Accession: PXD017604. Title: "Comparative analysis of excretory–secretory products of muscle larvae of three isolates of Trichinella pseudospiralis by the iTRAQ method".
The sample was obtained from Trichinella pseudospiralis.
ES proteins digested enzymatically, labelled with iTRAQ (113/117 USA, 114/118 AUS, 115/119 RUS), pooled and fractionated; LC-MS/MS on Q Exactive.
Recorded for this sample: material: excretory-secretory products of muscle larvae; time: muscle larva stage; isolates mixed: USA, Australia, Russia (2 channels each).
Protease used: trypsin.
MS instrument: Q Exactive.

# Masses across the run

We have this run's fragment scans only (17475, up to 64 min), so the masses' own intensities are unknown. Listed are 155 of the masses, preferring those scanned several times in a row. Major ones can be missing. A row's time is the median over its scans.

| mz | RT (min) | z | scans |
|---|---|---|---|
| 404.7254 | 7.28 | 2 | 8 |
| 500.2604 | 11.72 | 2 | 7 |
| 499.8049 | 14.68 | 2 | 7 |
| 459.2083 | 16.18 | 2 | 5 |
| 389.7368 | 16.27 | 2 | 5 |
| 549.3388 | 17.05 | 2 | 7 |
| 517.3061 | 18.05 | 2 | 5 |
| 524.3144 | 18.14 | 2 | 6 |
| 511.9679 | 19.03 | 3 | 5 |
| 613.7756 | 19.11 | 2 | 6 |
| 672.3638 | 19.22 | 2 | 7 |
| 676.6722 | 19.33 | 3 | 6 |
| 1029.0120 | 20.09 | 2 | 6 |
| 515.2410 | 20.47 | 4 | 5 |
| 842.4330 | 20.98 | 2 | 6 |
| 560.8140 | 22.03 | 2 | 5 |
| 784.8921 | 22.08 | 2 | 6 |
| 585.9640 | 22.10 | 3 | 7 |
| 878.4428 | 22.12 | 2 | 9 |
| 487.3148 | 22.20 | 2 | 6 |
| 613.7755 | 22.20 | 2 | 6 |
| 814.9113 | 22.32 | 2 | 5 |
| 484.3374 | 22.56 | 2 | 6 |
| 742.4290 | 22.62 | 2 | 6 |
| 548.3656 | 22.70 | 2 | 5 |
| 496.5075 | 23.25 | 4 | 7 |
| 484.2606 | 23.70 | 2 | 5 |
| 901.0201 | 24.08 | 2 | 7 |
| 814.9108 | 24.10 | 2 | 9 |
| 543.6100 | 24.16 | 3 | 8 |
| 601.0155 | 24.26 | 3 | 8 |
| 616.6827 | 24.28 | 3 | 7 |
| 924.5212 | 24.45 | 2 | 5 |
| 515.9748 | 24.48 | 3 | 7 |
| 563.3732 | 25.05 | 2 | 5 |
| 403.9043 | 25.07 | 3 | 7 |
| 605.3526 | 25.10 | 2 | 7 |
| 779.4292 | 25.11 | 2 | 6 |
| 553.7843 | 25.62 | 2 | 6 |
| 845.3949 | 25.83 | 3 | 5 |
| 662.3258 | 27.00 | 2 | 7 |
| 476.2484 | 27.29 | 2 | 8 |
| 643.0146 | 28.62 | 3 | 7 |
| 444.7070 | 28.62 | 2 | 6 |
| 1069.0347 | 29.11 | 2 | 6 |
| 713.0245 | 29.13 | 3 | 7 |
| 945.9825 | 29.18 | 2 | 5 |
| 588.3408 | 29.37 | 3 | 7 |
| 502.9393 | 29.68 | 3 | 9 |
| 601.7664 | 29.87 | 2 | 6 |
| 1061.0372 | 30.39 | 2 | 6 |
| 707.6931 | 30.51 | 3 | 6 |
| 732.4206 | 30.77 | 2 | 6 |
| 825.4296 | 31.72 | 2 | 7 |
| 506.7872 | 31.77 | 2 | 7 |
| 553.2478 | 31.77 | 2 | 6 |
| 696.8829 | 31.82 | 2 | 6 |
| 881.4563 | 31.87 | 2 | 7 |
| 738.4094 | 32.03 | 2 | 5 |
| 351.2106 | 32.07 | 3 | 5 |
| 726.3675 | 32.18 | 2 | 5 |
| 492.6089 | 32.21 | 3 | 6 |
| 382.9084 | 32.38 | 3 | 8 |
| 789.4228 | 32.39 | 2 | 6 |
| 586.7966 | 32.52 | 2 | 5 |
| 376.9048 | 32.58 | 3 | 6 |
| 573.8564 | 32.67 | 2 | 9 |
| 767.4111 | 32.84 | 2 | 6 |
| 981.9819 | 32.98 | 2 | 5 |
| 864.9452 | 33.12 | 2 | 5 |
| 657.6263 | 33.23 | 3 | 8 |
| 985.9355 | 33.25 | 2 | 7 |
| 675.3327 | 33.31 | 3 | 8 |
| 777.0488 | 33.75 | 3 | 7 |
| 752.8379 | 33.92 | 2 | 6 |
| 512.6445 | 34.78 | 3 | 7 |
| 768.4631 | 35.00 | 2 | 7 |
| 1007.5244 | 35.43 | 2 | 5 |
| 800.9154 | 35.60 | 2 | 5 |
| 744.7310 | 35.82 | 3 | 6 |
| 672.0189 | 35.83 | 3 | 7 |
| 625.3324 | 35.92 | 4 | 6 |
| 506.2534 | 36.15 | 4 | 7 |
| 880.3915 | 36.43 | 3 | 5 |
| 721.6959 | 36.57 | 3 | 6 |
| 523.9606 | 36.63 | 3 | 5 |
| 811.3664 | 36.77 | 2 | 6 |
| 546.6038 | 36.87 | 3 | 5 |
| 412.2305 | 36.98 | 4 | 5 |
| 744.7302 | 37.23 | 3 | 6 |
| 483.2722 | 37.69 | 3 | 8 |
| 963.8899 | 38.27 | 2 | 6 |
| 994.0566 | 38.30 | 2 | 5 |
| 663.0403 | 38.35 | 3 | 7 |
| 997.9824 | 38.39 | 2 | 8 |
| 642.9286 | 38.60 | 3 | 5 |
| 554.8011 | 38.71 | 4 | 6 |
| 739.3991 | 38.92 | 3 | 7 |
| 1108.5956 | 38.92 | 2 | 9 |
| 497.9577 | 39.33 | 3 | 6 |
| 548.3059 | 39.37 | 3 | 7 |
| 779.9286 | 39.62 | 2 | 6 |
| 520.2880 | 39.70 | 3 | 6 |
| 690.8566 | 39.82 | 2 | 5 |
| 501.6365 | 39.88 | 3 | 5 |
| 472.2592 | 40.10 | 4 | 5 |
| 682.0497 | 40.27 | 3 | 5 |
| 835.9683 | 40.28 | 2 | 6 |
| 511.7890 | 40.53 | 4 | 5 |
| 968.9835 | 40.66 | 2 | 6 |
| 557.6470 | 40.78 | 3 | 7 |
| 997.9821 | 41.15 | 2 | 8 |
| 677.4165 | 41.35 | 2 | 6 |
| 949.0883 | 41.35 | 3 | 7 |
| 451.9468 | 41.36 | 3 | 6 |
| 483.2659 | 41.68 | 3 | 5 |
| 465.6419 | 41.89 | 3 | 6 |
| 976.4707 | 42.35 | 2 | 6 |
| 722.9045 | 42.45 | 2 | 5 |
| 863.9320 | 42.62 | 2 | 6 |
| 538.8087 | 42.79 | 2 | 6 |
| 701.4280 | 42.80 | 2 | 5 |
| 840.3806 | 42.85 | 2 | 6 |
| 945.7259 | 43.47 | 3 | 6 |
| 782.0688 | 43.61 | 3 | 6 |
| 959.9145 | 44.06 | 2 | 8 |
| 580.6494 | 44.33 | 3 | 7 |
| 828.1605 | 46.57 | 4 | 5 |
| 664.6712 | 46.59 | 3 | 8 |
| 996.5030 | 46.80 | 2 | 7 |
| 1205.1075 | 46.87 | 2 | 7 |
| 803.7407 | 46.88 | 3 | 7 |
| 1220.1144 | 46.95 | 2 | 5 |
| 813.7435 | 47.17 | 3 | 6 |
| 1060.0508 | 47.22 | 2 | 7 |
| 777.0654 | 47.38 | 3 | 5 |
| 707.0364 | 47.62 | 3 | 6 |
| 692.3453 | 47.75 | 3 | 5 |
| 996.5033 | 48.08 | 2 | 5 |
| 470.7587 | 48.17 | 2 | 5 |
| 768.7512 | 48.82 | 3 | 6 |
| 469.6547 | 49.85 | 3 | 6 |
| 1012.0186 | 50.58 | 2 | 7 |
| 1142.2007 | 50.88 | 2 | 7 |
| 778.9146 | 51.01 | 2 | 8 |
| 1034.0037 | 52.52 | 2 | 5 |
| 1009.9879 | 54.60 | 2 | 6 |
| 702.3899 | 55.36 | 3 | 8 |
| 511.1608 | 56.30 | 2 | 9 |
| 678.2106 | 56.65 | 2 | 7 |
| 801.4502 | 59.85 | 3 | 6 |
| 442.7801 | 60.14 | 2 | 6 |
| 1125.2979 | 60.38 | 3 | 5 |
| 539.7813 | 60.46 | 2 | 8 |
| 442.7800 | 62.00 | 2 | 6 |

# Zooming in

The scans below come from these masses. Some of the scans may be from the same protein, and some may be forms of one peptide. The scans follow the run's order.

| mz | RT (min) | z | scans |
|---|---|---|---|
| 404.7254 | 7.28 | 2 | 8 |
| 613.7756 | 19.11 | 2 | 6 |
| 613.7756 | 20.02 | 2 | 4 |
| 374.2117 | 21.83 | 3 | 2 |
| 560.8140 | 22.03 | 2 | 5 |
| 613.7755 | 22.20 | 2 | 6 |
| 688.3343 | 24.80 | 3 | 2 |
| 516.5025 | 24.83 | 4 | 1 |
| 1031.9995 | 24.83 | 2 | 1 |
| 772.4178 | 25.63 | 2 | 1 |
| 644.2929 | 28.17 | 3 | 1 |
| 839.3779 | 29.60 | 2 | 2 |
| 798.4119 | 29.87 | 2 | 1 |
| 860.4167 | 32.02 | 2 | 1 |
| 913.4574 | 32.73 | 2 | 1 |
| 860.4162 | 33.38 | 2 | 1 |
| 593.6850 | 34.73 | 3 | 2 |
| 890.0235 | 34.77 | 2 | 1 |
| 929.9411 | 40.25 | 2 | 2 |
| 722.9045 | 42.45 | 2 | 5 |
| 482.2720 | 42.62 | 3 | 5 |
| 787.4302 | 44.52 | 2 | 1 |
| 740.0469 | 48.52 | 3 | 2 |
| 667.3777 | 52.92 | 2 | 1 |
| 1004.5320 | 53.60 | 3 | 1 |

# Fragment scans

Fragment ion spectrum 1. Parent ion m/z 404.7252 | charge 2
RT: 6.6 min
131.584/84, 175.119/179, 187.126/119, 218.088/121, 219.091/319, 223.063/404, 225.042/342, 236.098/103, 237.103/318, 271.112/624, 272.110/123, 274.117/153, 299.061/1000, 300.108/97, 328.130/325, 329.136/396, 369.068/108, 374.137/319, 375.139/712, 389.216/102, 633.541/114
What each peak is: nothing assigned
Proposed peptide: no reliable match

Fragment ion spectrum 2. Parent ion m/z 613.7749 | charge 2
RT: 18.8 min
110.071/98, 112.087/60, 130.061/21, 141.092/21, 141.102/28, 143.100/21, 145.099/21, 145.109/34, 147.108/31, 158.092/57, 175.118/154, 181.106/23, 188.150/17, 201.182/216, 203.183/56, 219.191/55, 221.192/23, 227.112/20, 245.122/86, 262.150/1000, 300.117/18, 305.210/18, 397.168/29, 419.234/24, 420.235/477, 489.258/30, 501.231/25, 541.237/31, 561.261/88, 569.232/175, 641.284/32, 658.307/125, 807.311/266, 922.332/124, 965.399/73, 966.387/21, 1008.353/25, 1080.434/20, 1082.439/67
What each peak is: y1+ = 175.118; y2+ = 262.150; y5+ = 561.261; y6+ = 658.307; y7+ = 807.311; b1+ = 420.235; b2+ = 569.232; b6+ = 965.399; y1-NH3+ = 158.092; y2-NH3+ = 245.122; y6-NH3+ = 641.284; a2+ = 541.237; PSD internal = 300.117; PPSD internal = 397.168; R-NH3 immonium = 112.087; intact tag = 305.210
Proposed peptide: [iTRAQ8plex]-DC[Methylthio]PPSDSR (0.80); something unlisted (0.20)

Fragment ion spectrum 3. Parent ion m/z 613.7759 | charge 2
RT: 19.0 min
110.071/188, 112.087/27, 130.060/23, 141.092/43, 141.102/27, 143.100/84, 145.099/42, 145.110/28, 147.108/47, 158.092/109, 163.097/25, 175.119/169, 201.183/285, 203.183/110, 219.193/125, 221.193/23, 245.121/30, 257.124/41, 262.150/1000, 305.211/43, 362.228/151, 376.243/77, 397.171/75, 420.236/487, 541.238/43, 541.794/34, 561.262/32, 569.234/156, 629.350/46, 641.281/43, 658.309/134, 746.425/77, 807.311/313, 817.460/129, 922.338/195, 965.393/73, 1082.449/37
What each peak is: y1+ = 175.119; y2+ = 262.150; y5+ = 561.262; y6+ = 658.309; y7+ = 807.311; b1+ = 420.236; b2+ = 569.234; b6+ = 965.393; y1-NH3+ = 158.092; y2-NH3+ = 245.121; y6-NH3+ = 641.281; a2+ = 541.238; PPSD internal = 397.171; R-NH3 immonium = 112.087; intact tag = 305.211
Proposed peptide: [iTRAQ8plex]-DC[Methylthio]PPSDSR (0.80); something unlisted (0.20)

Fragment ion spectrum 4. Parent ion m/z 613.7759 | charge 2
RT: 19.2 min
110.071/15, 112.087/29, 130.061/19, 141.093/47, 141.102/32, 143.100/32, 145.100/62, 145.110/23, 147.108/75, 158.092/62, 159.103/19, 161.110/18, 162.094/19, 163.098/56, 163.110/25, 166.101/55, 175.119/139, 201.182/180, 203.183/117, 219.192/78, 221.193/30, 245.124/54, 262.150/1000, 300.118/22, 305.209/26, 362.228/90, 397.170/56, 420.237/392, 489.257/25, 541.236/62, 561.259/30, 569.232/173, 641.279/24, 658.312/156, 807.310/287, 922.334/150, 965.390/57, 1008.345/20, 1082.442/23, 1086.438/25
What each peak is: y1+ = 175.119; y2+ = 262.150; y5+ = 561.259; y6+ = 658.312; y7+ = 807.310; b1+ = 420.237; b2+ = 569.232; b6+ = 965.390; y1-NH3+ = 158.092; y2-NH3+ = 245.124; y6-NH3+ = 641.279; a2+ = 541.236; PSD internal = 300.118; PPSD internal = 397.170; R-NH3 immonium = 112.087; intact tag = 305.209
Proposed peptide: [iTRAQ8plex]-DC[Methylthio]PPSDSR (0.80); something unlisted (0.20)

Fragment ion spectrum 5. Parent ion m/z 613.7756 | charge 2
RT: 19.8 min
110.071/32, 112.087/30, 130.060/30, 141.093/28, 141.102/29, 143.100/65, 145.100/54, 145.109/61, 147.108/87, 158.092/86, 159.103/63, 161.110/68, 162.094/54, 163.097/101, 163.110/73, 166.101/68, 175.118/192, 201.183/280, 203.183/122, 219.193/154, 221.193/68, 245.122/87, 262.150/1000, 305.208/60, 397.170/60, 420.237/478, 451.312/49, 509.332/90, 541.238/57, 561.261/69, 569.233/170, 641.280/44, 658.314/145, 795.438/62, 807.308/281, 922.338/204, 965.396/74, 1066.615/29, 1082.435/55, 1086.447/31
What each peak is: y1+ = 175.118; y2+ = 262.150; y5+ = 561.261; y6+ = 658.314; y7+ = 807.308; b1+ = 420.237; b2+ = 569.233; b6+ = 965.396; y1-NH3+ = 158.092; y2-NH3+ = 245.122; y6-NH3+ = 641.280; a2+ = 541.238; PPSD internal = 397.170; R-NH3 immonium = 112.087
Proposed peptide: [iTRAQ8plex]-DC[Methylthio]PPSDSR (0.99)

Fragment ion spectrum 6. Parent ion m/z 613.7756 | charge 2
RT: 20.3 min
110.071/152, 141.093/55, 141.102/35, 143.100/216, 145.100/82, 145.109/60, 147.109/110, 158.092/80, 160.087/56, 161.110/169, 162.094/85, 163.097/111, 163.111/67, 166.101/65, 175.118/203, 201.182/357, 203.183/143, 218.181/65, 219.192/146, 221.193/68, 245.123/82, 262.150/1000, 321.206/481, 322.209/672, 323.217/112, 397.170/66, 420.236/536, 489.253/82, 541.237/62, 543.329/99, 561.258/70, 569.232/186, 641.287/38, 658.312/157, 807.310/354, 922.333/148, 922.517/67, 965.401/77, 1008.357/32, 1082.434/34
The same precursor as scan 5. The peaks in common include scan 5's b1+, b2+, b6+, y1+, y2+, y5+, y6+ and y7+.
What each peak is: y1+ = 175.118; y2+ = 262.150; y5+ = 561.258; y6+ = 658.312; y7+ = 807.310; b1+ = 420.236; b2+ = 569.232; b6+ = 965.401; y1-NH3+ = 158.092; y2-NH3+ = 245.123; y6-NH3+ = 641.287; a2+ = 541.237; PPSD internal = 397.170
Proposed peptide: [iTRAQ8plex]-DC[Methylthio]PPSDSR (0.85); something unlisted (0.15)

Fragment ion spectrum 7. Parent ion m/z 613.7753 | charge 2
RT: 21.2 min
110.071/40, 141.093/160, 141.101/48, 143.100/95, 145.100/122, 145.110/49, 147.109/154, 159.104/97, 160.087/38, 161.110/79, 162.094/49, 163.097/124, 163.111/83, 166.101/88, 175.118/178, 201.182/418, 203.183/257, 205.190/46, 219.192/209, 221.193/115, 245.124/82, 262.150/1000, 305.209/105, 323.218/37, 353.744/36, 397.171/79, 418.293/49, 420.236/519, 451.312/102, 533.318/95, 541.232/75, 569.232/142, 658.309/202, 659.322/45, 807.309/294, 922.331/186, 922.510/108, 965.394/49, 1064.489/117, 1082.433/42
The same precursor as scan 5. Shared peaks include scan 5's b1+, b2+, b6+, y1+, y2+, y6+ and y7+.
What each peak is: y1+ = 175.118; y2+ = 262.150; y6+ = 658.309; y7+ = 807.309; b1+ = 420.236; b2+ = 569.232; b6+ = 965.394; y2-NH3+ = 245.124; a2+ = 541.232; PPSD internal = 397.171; intact tag = 305.209
Proposed peptide: [iTRAQ8plex]-DC[Methylthio]PPSDSR (0.95)

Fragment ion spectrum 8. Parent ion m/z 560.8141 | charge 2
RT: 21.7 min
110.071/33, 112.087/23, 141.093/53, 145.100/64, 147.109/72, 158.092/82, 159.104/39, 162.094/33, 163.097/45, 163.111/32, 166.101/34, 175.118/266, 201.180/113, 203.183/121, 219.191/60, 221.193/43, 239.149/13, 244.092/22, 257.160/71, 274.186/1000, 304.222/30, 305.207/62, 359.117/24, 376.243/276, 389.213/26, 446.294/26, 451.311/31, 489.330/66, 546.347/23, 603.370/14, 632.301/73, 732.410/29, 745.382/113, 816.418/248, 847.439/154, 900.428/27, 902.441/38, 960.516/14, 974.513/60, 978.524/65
What each peak is: y1+ = 175.118; y2+ = 274.186; y3+ = 389.213; y6+ = 632.301; y7+ = 745.382; b1+ = 376.243; b2+ = 489.330; b3+ = 546.347; b4+ = 603.370; b5+ = 732.410; b6+ = 847.439; y1-NH3+ = 158.092; y2-NH3+ = 257.160; GGE internal = 244.092; GGED internal = 359.117; R-NH3 immonium = 112.087
Proposed peptide: [iTRAQ8plex]-ALGGEDVR (0.99)

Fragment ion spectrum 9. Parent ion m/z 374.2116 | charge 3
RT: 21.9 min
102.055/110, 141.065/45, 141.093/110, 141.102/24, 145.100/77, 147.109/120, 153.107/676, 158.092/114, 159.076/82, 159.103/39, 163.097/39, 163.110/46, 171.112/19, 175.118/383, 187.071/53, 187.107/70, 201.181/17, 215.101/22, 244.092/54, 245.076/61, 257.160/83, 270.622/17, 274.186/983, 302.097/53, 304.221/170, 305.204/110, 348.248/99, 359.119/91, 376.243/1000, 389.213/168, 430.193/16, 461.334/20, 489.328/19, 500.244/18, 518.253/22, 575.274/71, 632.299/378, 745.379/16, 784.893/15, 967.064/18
The same neutral mass as scan 8, at another charge and at about the same time. Recurring here: that scan's b1+, b2+, y1+, y2+, y3+, y6+ and y7+.
What each peak is: y1+ = 175.118; y2+ = 274.186; y3+ = 389.213; y4+ = 518.253; y5+ = 575.274; y6+ = 632.299; y7+ = 745.379; b1+ = 376.243; b2+ = 489.328; y1-NH3+ = 158.092; y2-NH3+ = 257.160; y4-H2O+ = 500.244; a1+ = 348.248; a2+ = 461.334; GE-CO internal = 159.076; LG internal = 171.112; GE internal = 187.071; DV-CO internal = 187.107; DV internal = 215.101; GGE internal = 244.092; ED internal = 245.076; GED internal = 302.097; GGED internal = 359.119; E immonium = 102.055
Proposed peptide: [iTRAQ8plex]-ALGGEDVR (0.99)

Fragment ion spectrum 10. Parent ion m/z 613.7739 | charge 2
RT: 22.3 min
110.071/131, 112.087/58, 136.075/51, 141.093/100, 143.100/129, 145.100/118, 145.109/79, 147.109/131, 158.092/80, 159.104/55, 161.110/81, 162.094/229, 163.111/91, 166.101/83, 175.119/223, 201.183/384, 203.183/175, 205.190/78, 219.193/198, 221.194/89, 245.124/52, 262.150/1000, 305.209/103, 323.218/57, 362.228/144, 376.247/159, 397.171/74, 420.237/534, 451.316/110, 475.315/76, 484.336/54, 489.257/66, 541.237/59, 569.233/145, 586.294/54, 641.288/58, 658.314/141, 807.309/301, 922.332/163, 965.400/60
The same precursor as scan 7. Recurring here: scan 7's b1+, b2+, b6+, y1+, y2+, y6+ and y7+.
What each peak is: y1+ = 175.119; y2+ = 262.150; y6+ = 658.314; y7+ = 807.309; b1+ = 420.237; b2+ = 569.233; b6+ = 965.400; y1-NH3+ = 158.092; y2-NH3+ = 245.124; y6-NH3+ = 641.288; a2+ = 541.237; PPSD internal = 397.171; R-NH3 immonium = 112.087; intact tag = 305.209
Proposed peptide: [iTRAQ8plex]-DC[Methylthio]PPSDSR (0.55); something unlisted (0.45)

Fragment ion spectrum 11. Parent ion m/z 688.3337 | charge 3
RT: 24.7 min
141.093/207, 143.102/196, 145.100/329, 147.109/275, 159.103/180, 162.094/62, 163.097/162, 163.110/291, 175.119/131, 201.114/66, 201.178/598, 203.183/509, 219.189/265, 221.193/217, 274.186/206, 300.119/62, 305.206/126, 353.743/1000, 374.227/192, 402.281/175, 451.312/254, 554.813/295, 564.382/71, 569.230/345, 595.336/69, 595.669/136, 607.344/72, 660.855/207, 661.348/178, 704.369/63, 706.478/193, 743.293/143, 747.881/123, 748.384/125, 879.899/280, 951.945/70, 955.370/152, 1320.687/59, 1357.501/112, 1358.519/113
What each peak is: y1+ = 451.312; y3+ = 706.478; y3++ = 353.743; y7++ = 554.813; y9+ = 1320.687; y9++ = 660.855; y10++ = 704.369; y11++ = 747.881; b2+ = 569.230; b4+ = 743.293; b6+ = 955.370; b10+ = 1357.501; y11++ isotope = 748.384
Proposed peptide: [iTRAQ8plex]-C[Methylthio]DSSPDSAEDVRK[iTRAQ8plex] (0.99)

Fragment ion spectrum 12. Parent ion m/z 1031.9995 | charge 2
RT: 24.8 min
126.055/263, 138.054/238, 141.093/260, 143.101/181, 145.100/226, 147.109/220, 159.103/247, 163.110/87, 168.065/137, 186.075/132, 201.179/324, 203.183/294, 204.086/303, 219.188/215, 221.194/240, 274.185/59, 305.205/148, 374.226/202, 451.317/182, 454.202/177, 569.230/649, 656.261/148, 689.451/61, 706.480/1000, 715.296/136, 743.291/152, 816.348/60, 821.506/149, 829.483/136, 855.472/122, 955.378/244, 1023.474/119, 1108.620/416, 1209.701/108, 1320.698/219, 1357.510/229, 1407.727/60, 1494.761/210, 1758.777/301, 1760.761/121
The same neutral mass as scan 11, at another charge and at about the same time. Recurring here: scan 11's b2+, b4+, b6+, b10+, y1+, y3+ and y9+.
What each peak is: y1+ = 451.317; y3+ = 706.480; y4+ = 821.506; y7+ = 1108.620; y9+ = 1320.698; y10+ = 1407.727; y11+ = 1494.761; b1+ = 454.202; b2+ = 569.230; b3+ = 656.261; b4+ = 743.291; b6+ = 955.378; b10+ = 1357.510; y3-NH3+ = 689.451; a4+ = 715.296; parent-NH3++ = 1023.474
Proposed peptide: [iTRAQ8plex]-C[Methylthio]DSSPDSAEDVRK[iTRAQ8plex] (0.99)

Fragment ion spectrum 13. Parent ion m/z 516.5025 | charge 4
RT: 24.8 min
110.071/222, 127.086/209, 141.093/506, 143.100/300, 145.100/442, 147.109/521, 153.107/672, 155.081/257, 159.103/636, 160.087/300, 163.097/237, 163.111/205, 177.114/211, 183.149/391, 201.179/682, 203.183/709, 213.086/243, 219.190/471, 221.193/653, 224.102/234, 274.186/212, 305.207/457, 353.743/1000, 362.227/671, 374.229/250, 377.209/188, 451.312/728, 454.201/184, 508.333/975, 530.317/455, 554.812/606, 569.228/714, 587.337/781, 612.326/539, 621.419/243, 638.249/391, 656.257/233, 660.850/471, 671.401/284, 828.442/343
Same neutral mass as scan 11, at another charge and at about the same time. Shared peaks include that scan's b2+, y1+, y3++, y7++ and y9++.
What each peak is: y1+ = 451.312; y3++ = 353.743; y7++ = 554.812; y8++ = 612.326; y9++ = 660.850; b1+ = 454.201; b2+ = 569.228; b3+ = 656.257; b3-H2O+ = 638.249; intact tag = 305.207
Proposed peptide: [iTRAQ8plex]-C[Methylthio]DSSPDSAEDVRK[iTRAQ8plex] (0.99)

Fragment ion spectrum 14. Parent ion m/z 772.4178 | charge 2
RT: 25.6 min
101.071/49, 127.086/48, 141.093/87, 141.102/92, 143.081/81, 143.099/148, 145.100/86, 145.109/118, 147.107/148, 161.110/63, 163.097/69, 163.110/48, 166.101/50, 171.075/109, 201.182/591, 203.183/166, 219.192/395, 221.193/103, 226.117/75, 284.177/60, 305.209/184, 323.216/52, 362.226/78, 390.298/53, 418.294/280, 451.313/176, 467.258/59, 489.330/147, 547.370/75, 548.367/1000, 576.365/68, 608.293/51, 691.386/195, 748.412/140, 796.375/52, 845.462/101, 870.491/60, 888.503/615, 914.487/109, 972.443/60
What each peak is: y1+ = 451.313; y2+ = 548.367; b1+ = 418.294; b2+ = 489.330; b3+ = 576.365; b4+ = 691.386; b5+ = 748.412; b6+ = 845.462; a1+ = 390.298; intact tag = 305.209
Proposed peptide: [iTRAQ8plex]-IASDGPC[Methylthio]PK[iTRAQ8plex] selected as M+2 (0.99)

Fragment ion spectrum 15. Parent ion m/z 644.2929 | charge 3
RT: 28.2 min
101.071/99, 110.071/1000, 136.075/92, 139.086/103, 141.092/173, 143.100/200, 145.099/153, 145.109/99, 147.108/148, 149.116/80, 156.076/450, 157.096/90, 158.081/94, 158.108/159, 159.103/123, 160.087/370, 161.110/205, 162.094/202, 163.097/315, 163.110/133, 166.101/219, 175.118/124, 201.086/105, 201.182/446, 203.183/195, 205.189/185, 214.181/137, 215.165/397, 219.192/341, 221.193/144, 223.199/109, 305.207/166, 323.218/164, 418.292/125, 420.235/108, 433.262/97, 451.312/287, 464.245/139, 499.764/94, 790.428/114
What each peak is: y1+ = 156.076; b4+ = 790.428; b5++ = 464.245; b6++ = 499.764; Q immonium = 101.071; H immonium = 110.071
Proposed peptide: [iTRAQ8plex]-QQTQHAVEGDC[Methylthio]DIH (0.40); something unlisted (0.60)

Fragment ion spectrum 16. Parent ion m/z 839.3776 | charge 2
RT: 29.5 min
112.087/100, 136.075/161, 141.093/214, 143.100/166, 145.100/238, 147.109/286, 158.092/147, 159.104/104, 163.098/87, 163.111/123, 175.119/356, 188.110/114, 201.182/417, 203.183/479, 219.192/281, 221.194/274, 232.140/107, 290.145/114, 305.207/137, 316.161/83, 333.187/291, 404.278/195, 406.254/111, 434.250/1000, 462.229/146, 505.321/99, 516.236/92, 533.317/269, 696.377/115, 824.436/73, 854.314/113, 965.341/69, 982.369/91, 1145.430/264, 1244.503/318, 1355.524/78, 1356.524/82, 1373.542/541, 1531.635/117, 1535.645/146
What each peak is: y1+ = 175.119; y2+ = 232.140; y3+ = 333.187; y4+ = 462.229; y7+ = 854.314; y8+ = 982.369; y9+ = 1145.430; y10+ = 1244.503; b1+ = 434.250; b2+ = 533.317; b3+ = 696.377; b4+ = 824.436; y1-NH3+ = 158.092; y3-NH3+ = 316.161; y8-NH3+ = 965.341; a1+ = 406.254; a2+ = 505.321; R-NH3 immonium = 112.087; Y immonium = 136.075
Proposed peptide: [iTRAQ8plex]-EVYQNC[Methylthio]EETGR (0.99)

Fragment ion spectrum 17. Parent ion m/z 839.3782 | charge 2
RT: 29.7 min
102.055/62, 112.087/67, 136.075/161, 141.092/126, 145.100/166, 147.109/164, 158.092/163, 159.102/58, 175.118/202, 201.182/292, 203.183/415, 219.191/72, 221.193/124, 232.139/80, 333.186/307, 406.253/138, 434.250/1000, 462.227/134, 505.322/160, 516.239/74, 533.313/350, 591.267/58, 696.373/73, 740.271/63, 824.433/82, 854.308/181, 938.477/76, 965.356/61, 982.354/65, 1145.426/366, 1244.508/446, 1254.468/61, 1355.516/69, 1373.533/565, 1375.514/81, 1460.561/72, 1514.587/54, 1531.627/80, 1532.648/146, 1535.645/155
Same precursor as scan 16 and at about the same time. Recurring here: that scan's y1+, y2+, y3+, y4+, y7+, y8+, y9+ and y10+.
What each peak is: y1+ = 175.118; y2+ = 232.139; y3+ = 333.186; y4+ = 462.227; y5+ = 591.267; y6+ = 740.271; y7+ = 854.308; y8+ = 982.354; y9+ = 1145.426; y10+ = 1244.508; b1+ = 434.250; b2+ = 533.313; b3+ = 696.373; b4+ = 824.433; b5+ = 938.477; y1-NH3+ = 158.092; y8-NH3+ = 965.356; a1+ = 406.253; a2+ = 505.322; E immonium = 102.055; R-NH3 immonium = 112.087; Y immonium = 136.075
Proposed peptide: [iTRAQ8plex]-EVYQNC[Methylthio]EETGR (0.99)

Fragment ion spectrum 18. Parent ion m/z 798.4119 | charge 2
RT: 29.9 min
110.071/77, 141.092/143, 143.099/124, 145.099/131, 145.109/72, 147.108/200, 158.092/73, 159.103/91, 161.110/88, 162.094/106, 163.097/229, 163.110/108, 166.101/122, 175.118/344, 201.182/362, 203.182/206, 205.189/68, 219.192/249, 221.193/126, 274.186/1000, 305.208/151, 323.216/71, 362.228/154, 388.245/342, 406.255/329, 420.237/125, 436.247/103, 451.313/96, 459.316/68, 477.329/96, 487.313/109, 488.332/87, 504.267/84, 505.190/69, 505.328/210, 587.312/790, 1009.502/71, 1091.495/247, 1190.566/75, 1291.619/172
What each peak is: y1+ = 175.118; y2+ = 274.186; y5+ = 587.312; y9+ = 1091.495; y10+ = 1190.566; b1+ = 406.255; b2+ = 505.328; b6+ = 1009.502; y1-NH3+ = 158.092; b2-H2O+ = 487.313; a2+ = 477.329; PYED internal = 505.190
Proposed peptide: [iTRAQ8plex]-TVPYEDPTDVR (0.99)

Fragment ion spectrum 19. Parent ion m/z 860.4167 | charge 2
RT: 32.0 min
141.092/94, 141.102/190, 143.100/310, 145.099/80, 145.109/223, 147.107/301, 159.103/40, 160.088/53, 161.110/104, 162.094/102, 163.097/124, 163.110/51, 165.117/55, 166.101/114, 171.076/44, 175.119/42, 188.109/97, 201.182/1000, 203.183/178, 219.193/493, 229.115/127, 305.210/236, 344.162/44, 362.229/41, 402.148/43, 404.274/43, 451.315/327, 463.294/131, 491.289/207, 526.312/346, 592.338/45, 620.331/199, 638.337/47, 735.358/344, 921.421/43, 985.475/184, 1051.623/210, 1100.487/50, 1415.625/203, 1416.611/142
What each peak is: y1+ = 451.315; y6+ = 985.475; y7+ = 1100.487; b1+ = 491.289; b2+ = 620.331; b3+ = 735.358; b5+ = 921.421; a1+ = 463.294; a2+ = 592.338; intact tag = 305.210
Proposed peptide: [iTRAQ8plex]-WEN[Deamidated]GEC[Methylthio]AQK[iTRAQ8plex] (0.99)

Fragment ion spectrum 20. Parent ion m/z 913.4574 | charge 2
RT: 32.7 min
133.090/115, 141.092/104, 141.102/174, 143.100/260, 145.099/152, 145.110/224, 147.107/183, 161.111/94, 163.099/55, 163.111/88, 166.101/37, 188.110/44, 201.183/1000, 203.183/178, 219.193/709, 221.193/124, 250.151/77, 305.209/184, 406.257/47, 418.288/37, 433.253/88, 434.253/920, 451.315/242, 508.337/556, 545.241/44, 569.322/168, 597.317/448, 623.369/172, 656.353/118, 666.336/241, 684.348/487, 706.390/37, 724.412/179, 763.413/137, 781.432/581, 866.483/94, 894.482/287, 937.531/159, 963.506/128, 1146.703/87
What each peak is: y1+ = 451.315; y2+ = 508.337; y3+ = 623.369; y4+ = 724.412; y5+ = 781.432; b1+ = 434.253; b2+ = 597.317; b3+ = 684.348; b5+ = 894.482; y5-H2O+ = 763.413; b3-H2O+ = 666.336; a1+ = 406.257; a2+ = 569.322; a3+ = 656.353; a5+ = 866.483; intact tag = 305.209
Proposed peptide: [iTRAQ8plex]-EYSPLC[Methylthio]GTDGK[iTRAQ8plex] selected as M+2 (0.99)

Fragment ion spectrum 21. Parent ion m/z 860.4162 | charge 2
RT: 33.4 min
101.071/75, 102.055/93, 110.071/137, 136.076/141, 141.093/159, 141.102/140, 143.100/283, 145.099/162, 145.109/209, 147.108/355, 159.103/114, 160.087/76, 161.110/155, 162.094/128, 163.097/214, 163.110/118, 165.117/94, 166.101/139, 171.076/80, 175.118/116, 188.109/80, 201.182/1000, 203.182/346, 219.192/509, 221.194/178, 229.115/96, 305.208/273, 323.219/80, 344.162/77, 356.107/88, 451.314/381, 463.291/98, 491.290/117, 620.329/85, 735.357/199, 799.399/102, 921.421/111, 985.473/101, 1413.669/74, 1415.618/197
Same precursor as scan 19. The peaks in common include that scan's b1+, b2+, b3+, b5+, y1+ and y6+.
What each peak is: y1+ = 451.314; y4+ = 799.399; y6+ = 985.473; b1+ = 491.290; b2+ = 620.329; b3+ = 735.357; b5+ = 921.421; a1+ = 463.291; Q immonium = 101.071; E immonium = 102.055
Proposed peptide: [iTRAQ8plex]-WEN[Deamidated]GEC[Methylthio]AQK[iTRAQ8plex] (0.99)

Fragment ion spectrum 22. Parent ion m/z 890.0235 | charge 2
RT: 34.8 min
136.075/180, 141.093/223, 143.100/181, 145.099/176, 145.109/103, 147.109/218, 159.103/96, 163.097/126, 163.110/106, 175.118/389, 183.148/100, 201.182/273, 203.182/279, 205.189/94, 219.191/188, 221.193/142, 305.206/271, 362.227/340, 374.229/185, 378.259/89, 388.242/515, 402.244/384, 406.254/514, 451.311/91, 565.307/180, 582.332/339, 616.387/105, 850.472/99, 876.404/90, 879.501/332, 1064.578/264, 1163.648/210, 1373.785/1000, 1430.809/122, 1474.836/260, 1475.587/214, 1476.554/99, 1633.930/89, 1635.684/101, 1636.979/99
What each peak is: y1+ = 175.118; y6+ = 582.332; y9+ = 879.501; y11+ = 1064.578; y12+ = 1163.648; y14+ = 1373.785; b1+ = 406.254; y6-NH3+ = 565.307; a1+ = 378.259
Proposed peptide: [iTRAQ8plex]-TPIVGQPSIPGGPVR (0.90)

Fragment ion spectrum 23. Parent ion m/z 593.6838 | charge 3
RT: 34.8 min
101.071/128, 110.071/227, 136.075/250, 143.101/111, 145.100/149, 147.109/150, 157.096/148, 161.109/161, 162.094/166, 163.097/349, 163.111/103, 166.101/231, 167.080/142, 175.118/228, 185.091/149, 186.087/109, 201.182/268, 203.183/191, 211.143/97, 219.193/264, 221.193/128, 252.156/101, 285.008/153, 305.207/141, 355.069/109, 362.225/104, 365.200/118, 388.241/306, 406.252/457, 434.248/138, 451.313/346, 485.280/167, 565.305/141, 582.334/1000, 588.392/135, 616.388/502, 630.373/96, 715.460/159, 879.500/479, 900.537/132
The same neutral mass as scan 22, in a different charge state and at about the same time. Recurring here: that scan's b1+, y1+, y6+ and y9+.
What each peak is: y1+ = 175.118; y5+ = 485.280; y6+ = 582.334; y9+ = 879.500; b1+ = 406.252; b3+ = 616.388; b4+ = 715.460; b6+ = 900.537; y6-NH3+ = 565.305; a3+ = 588.392; Q immonium = 101.071
Proposed peptide: [iTRAQ8plex]-TPIVGQPSIPGGPVR (0.90)

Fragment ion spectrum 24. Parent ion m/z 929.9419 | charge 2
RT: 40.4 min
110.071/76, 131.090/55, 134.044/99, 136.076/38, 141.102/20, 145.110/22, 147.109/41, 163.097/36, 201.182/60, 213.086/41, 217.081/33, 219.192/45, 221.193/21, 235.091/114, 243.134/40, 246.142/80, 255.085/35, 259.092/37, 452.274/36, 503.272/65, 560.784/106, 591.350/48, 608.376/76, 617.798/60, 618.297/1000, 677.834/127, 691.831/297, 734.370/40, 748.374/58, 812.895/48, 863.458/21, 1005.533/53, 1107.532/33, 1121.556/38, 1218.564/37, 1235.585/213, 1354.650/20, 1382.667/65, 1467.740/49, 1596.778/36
What each peak is: y1+ = 134.044; y2+ = 235.091; b1+ = 452.274; b2+ = 608.376; b6+ = 1005.533; b6++ = 503.272; b7++ = 560.784; b8+ = 1235.585; b8++ = 618.297; b9+ = 1382.667; b9++ = 691.831; b10++ = 748.374; b11++ = 812.895; y2-H2O+ = 217.081; b2-NH3+ = 591.350; b8-NH3+ = 1218.564; LE internal = 243.134
Proposed peptide: [iTRAQ8plex]-FRPANDDDFLETD (0.99)

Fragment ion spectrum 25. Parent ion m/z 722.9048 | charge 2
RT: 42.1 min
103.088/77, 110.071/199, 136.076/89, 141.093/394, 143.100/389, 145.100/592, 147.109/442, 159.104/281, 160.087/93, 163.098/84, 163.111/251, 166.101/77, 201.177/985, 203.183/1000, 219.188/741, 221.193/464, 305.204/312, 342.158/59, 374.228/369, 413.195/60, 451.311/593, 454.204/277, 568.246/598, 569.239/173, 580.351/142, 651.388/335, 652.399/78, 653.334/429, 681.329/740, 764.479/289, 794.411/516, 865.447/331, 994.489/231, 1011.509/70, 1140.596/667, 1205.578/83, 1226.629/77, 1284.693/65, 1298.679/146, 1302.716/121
What each peak is: y1+ = 451.311; y2+ = 580.351; y3+ = 651.388; y4+ = 764.479; b1+ = 454.204; b2+ = 568.246; b3+ = 681.329; b4+ = 794.411; b5+ = 865.447; b6+ = 994.489; y4-NH3++ = 374.228; a3+ = 653.334
Proposed peptide: [iTRAQ8plex]-C[Methylthio]NLLAEK[iTRAQ8plex] (0.99)

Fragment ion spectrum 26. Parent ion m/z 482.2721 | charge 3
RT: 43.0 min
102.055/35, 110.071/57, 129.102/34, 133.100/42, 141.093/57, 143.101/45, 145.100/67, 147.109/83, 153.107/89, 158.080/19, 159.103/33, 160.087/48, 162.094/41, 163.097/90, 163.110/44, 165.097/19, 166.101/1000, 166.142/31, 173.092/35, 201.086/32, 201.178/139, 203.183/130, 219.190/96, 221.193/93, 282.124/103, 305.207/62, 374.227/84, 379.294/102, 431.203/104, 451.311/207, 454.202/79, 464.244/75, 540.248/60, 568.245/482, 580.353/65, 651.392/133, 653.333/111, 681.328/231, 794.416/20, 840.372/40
Same neutral mass as scan 25, at another charge. The peaks in common include that scan's b1+, b2+, b3+, b4+, y1+, y2+ and y3+.
What each peak is: y1+ = 451.311; y2+ = 580.353; y3+ = 651.392; b1+ = 454.202; b2+ = 568.245; b3+ = 681.328; b4+ = 794.416; y4-NH3++ = 374.227; a2+ = 540.248; a3+ = 653.333; E immonium = 102.055; intact tag = 305.207
Proposed peptide: [iTRAQ8plex]-C[Methylthio]NLLAEK[iTRAQ8plex] (0.99)

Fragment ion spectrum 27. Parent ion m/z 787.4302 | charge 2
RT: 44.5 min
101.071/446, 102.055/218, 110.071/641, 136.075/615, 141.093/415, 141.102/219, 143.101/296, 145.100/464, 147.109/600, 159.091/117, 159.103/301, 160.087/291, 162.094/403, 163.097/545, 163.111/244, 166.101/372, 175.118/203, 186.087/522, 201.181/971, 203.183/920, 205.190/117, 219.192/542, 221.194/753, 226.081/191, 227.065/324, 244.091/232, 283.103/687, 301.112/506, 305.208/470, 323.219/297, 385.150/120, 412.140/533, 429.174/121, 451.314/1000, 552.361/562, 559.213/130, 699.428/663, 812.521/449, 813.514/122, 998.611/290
What each peak is: y1+ = 451.314; y2+ = 552.361; y3+ = 699.428; y4+ = 812.521; y6+ = 998.611; b2+ = 244.091; b3+ = 301.112; b4+ = 429.174; b2-H2O+ = 226.081; b2-NH3+ = 227.065; b3-H2O+ = 283.103; b4-NH3+ = 412.140; b5-NH3+ = 559.213; a1+ = 101.071; intact tag = 305.208
Proposed peptide: QDGQFSVLFTK[iTRAQ8plex] (0.99)

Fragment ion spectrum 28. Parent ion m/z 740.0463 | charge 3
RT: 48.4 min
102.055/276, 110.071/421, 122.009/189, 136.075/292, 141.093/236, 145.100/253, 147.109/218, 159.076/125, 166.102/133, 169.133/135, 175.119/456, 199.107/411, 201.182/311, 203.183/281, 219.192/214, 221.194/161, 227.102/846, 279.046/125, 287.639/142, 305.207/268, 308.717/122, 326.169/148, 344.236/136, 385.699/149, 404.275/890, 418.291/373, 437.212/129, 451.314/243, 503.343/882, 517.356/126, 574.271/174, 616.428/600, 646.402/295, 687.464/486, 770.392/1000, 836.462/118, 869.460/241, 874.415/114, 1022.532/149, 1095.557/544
What each peak is: y1+ = 175.119; b1+ = 418.291; b2+ = 517.356; b3+ = 616.428; b4+ = 687.464; E immonium = 102.055
Proposed peptide: [iTRAQ8plex]-IVVANSAEFAFGEQFER (0.60); something unlisted (0.40)

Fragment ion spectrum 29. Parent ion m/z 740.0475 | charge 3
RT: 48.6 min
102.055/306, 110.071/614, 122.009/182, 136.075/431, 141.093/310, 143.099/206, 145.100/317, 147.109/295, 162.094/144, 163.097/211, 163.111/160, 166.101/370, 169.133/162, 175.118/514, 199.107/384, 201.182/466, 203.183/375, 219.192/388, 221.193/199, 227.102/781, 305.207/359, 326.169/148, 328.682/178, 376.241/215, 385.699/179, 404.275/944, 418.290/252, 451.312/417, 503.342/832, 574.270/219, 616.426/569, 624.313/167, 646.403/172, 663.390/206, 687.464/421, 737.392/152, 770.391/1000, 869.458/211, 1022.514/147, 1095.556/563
What each peak is: nothing assigned
Proposed peptide: unidentified

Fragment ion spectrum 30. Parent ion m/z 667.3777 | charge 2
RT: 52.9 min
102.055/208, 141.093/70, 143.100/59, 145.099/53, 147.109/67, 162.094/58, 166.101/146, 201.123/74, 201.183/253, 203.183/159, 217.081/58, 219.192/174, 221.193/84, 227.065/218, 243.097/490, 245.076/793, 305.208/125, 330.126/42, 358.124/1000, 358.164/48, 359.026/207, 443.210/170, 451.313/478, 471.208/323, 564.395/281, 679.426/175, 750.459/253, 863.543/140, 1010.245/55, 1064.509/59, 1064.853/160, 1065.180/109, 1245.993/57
What each peak is: y1+ = 451.313; y2+ = 564.395; y3+ = 679.426; y4+ = 750.459; y5+ = 863.543; b2+ = 243.097; b3+ = 358.124; b4+ = 471.208; a3+ = 330.126; a4+ = 443.210; ED-CO internal = 217.081; ED-H2O internal = 227.065; ED internal = 245.076; E immonium = 102.055
Proposed peptide: [Acetyl]-AEDILADLK[iTRAQ8plex] (0.99)

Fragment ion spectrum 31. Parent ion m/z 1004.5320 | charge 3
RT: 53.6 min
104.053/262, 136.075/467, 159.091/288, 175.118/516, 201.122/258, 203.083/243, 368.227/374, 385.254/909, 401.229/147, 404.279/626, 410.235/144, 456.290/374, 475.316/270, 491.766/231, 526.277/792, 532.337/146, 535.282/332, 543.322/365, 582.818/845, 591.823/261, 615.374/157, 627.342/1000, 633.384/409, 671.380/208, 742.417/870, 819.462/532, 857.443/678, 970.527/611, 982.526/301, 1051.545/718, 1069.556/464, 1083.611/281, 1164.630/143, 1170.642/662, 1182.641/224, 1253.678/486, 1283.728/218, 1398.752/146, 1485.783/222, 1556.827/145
What each peak is: y1+ = 175.118; y3+ = 385.254; y4+ = 456.290; y5+ = 543.322; y6+ = 671.380; y7+ = 742.417; y8+ = 857.443; y9+ = 970.527; y10+ = 1083.611; y11+ = 1170.642; y12+ = 1283.728; y13+ = 1398.752; y14+ = 1485.783; y15+ = 1556.827; b1+ = 404.279; b2+ = 475.316; b3+ = 532.337; b4+ = 633.384; b5+ = 819.462; b6+ = 982.526; b7+ = 1069.556; b8+ = 1182.641; b9+ = 1253.678; y3-NH3+ = 368.227; b4-H2O+ = 615.374; b7-H2O+ = 1051.545; b8-H2O+ = 1164.630; SL internal = 201.122; AM internal = 203.083; M immonium = 104.053; Y immonium = 136.075; W immonium = 159.091
Proposed peptide: [iTRAQ8plex]-VAGTWYSLAMAASDISLLDAQSAPLR (0.99)

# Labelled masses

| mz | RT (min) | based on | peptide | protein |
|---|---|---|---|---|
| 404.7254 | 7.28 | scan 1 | not assigned | - |
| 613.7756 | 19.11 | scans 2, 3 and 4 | [iTRAQ8plex]-DC[Methylthio]PPSDSR (uncertain) | Cystatin domain-containing protein (A0A0V1FVZ1), if the peptide is right |
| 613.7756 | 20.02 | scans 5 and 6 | [iTRAQ8plex]-DC[Methylthio]PPSDSR | Cystatin domain-containing protein (A0A0V1FVZ1) |
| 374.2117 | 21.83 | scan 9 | [iTRAQ8plex]-ALGGEDVR | AHSG of Bos taurus, a contaminant |
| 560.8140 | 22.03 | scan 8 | [iTRAQ8plex]-ALGGEDVR | AHSG of Bos taurus, a contaminant |
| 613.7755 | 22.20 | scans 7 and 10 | [iTRAQ8plex]-DC[Methylthio]PPSDSR | Cystatin domain-containing protein (A0A0V1FVZ1) |
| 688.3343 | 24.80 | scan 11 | [iTRAQ8plex]-C[Methylthio]DSSPDSAEDVRK[iTRAQ8plex] | AHSG of Bos taurus, a contaminant |
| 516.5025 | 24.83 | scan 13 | [iTRAQ8plex]-C[Methylthio]DSSPDSAEDVRK[iTRAQ8plex] | AHSG of Bos taurus, a contaminant |
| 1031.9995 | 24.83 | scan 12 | [iTRAQ8plex]-C[Methylthio]DSSPDSAEDVRK[iTRAQ8plex] | AHSG of Bos taurus, a contaminant |
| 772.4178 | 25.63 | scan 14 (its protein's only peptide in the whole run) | [iTRAQ8plex]-IASDGPC[Methylthio]PK[iTRAQ8plex] selected as M+2 | SPINK4 (rests on one peptide) |
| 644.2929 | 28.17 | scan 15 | [iTRAQ8plex]-QQTQHAVEGDC[Methylthio]DIH (only a guess) | AHSG of Bos taurus, a contaminant, if the peptide is right |
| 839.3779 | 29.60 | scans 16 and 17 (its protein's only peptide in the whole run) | [iTRAQ8plex]-EVYQNC[Methylthio]EETGR | Uncharacterized protein (A0A0V1FSQ8) (rests on one peptide) |
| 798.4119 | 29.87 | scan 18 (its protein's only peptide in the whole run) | [iTRAQ8plex]-TVPYEDPTDVR | csn2 (rests on one peptide) |
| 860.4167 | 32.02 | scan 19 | [iTRAQ8plex]-WEN[Deamidated]GEC[Methylthio]AQK[iTRAQ8plex] | LGB of Bos taurus, a contaminant |
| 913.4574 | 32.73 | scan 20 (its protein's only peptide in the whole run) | [iTRAQ8plex]-EYSPLC[Methylthio]GTDGK[iTRAQ8plex] selected as M+2 | SPINK4 (rests on one peptide) |
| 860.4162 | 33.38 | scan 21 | [iTRAQ8plex]-WEN[Deamidated]GEC[Methylthio]AQK[iTRAQ8plex] | LGB of Bos taurus, a contaminant |
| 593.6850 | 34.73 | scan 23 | [iTRAQ8plex]-TPIVGQPSIPGGPVR | AHSG of Bos taurus, a contaminant |
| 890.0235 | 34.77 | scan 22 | [iTRAQ8plex]-TPIVGQPSIPGGPVR | AHSG of Bos taurus, a contaminant |
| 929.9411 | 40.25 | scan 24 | [iTRAQ8plex]-FRPANDDDFLETD | Cystatin domain-containing protein (A0A0V1FVZ1) |
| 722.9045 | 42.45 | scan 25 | [iTRAQ8plex]-C[Methylthio]NLLAEK[iTRAQ8plex] | AHSG of Bos taurus, a contaminant |
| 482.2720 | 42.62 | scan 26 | [iTRAQ8plex]-C[Methylthio]NLLAEK[iTRAQ8plex] | AHSG of Bos taurus, a contaminant |
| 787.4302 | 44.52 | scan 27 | QDGQFSVLFTK[iTRAQ8plex] | AHSG of Bos taurus, a contaminant |
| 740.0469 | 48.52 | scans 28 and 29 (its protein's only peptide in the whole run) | [iTRAQ8plex]-IVVANSAEFAFGEQFER (uncertain) | Uncharacterized protein (A0A0V1F5W4), if the peptide is right (rests on one peptide) |
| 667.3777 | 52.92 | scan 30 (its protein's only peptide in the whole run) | [Acetyl]-AEDILADLK[iTRAQ8plex] | Uncharacterized protein (A0A0V1G5A4) (rests on one peptide) |
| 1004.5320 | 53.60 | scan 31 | [iTRAQ8plex]-VAGTWYSLAMAASDISLLDAQSAPLR | LGB of Bos taurus, a contaminant |

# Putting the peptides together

- Scans 5, 6, 7 and 24: 2 peptides of Cystatin domain-containing protein (T4A_4712, A0A0V1FVZ1). These scans cover residues 95-102 and 128-140 of its 140 residues. Scans 2, 3, 4 and 10 may belong here too.
- Scans 8, 9, 11, 12, 13, 22, 23, 25, 26 and 27: 5 peptides of Alpha-2-HS-glycoprotein (AHSG, P12763, Bos taurus), a common contaminant. These scans cover residues 121-144, 219-225, 238-245 and 334-348 of its 359 residues. Scan 15 may belong here too.
- Scans 14 and 20: 2 peptides of Serine protease inhibitor Kazal-type 4 (SPINK4, A0A0V1IBM3). These scans cover residues 83-93 and 114-122 of its 122 residues.
- Scans 19, 21 and 31: 2 peptides of Beta-lactoglobulin (LGB, P02754, Bos taurus), a common contaminant. These scans cover residues 31-56 and 77-85 of its 178 residues.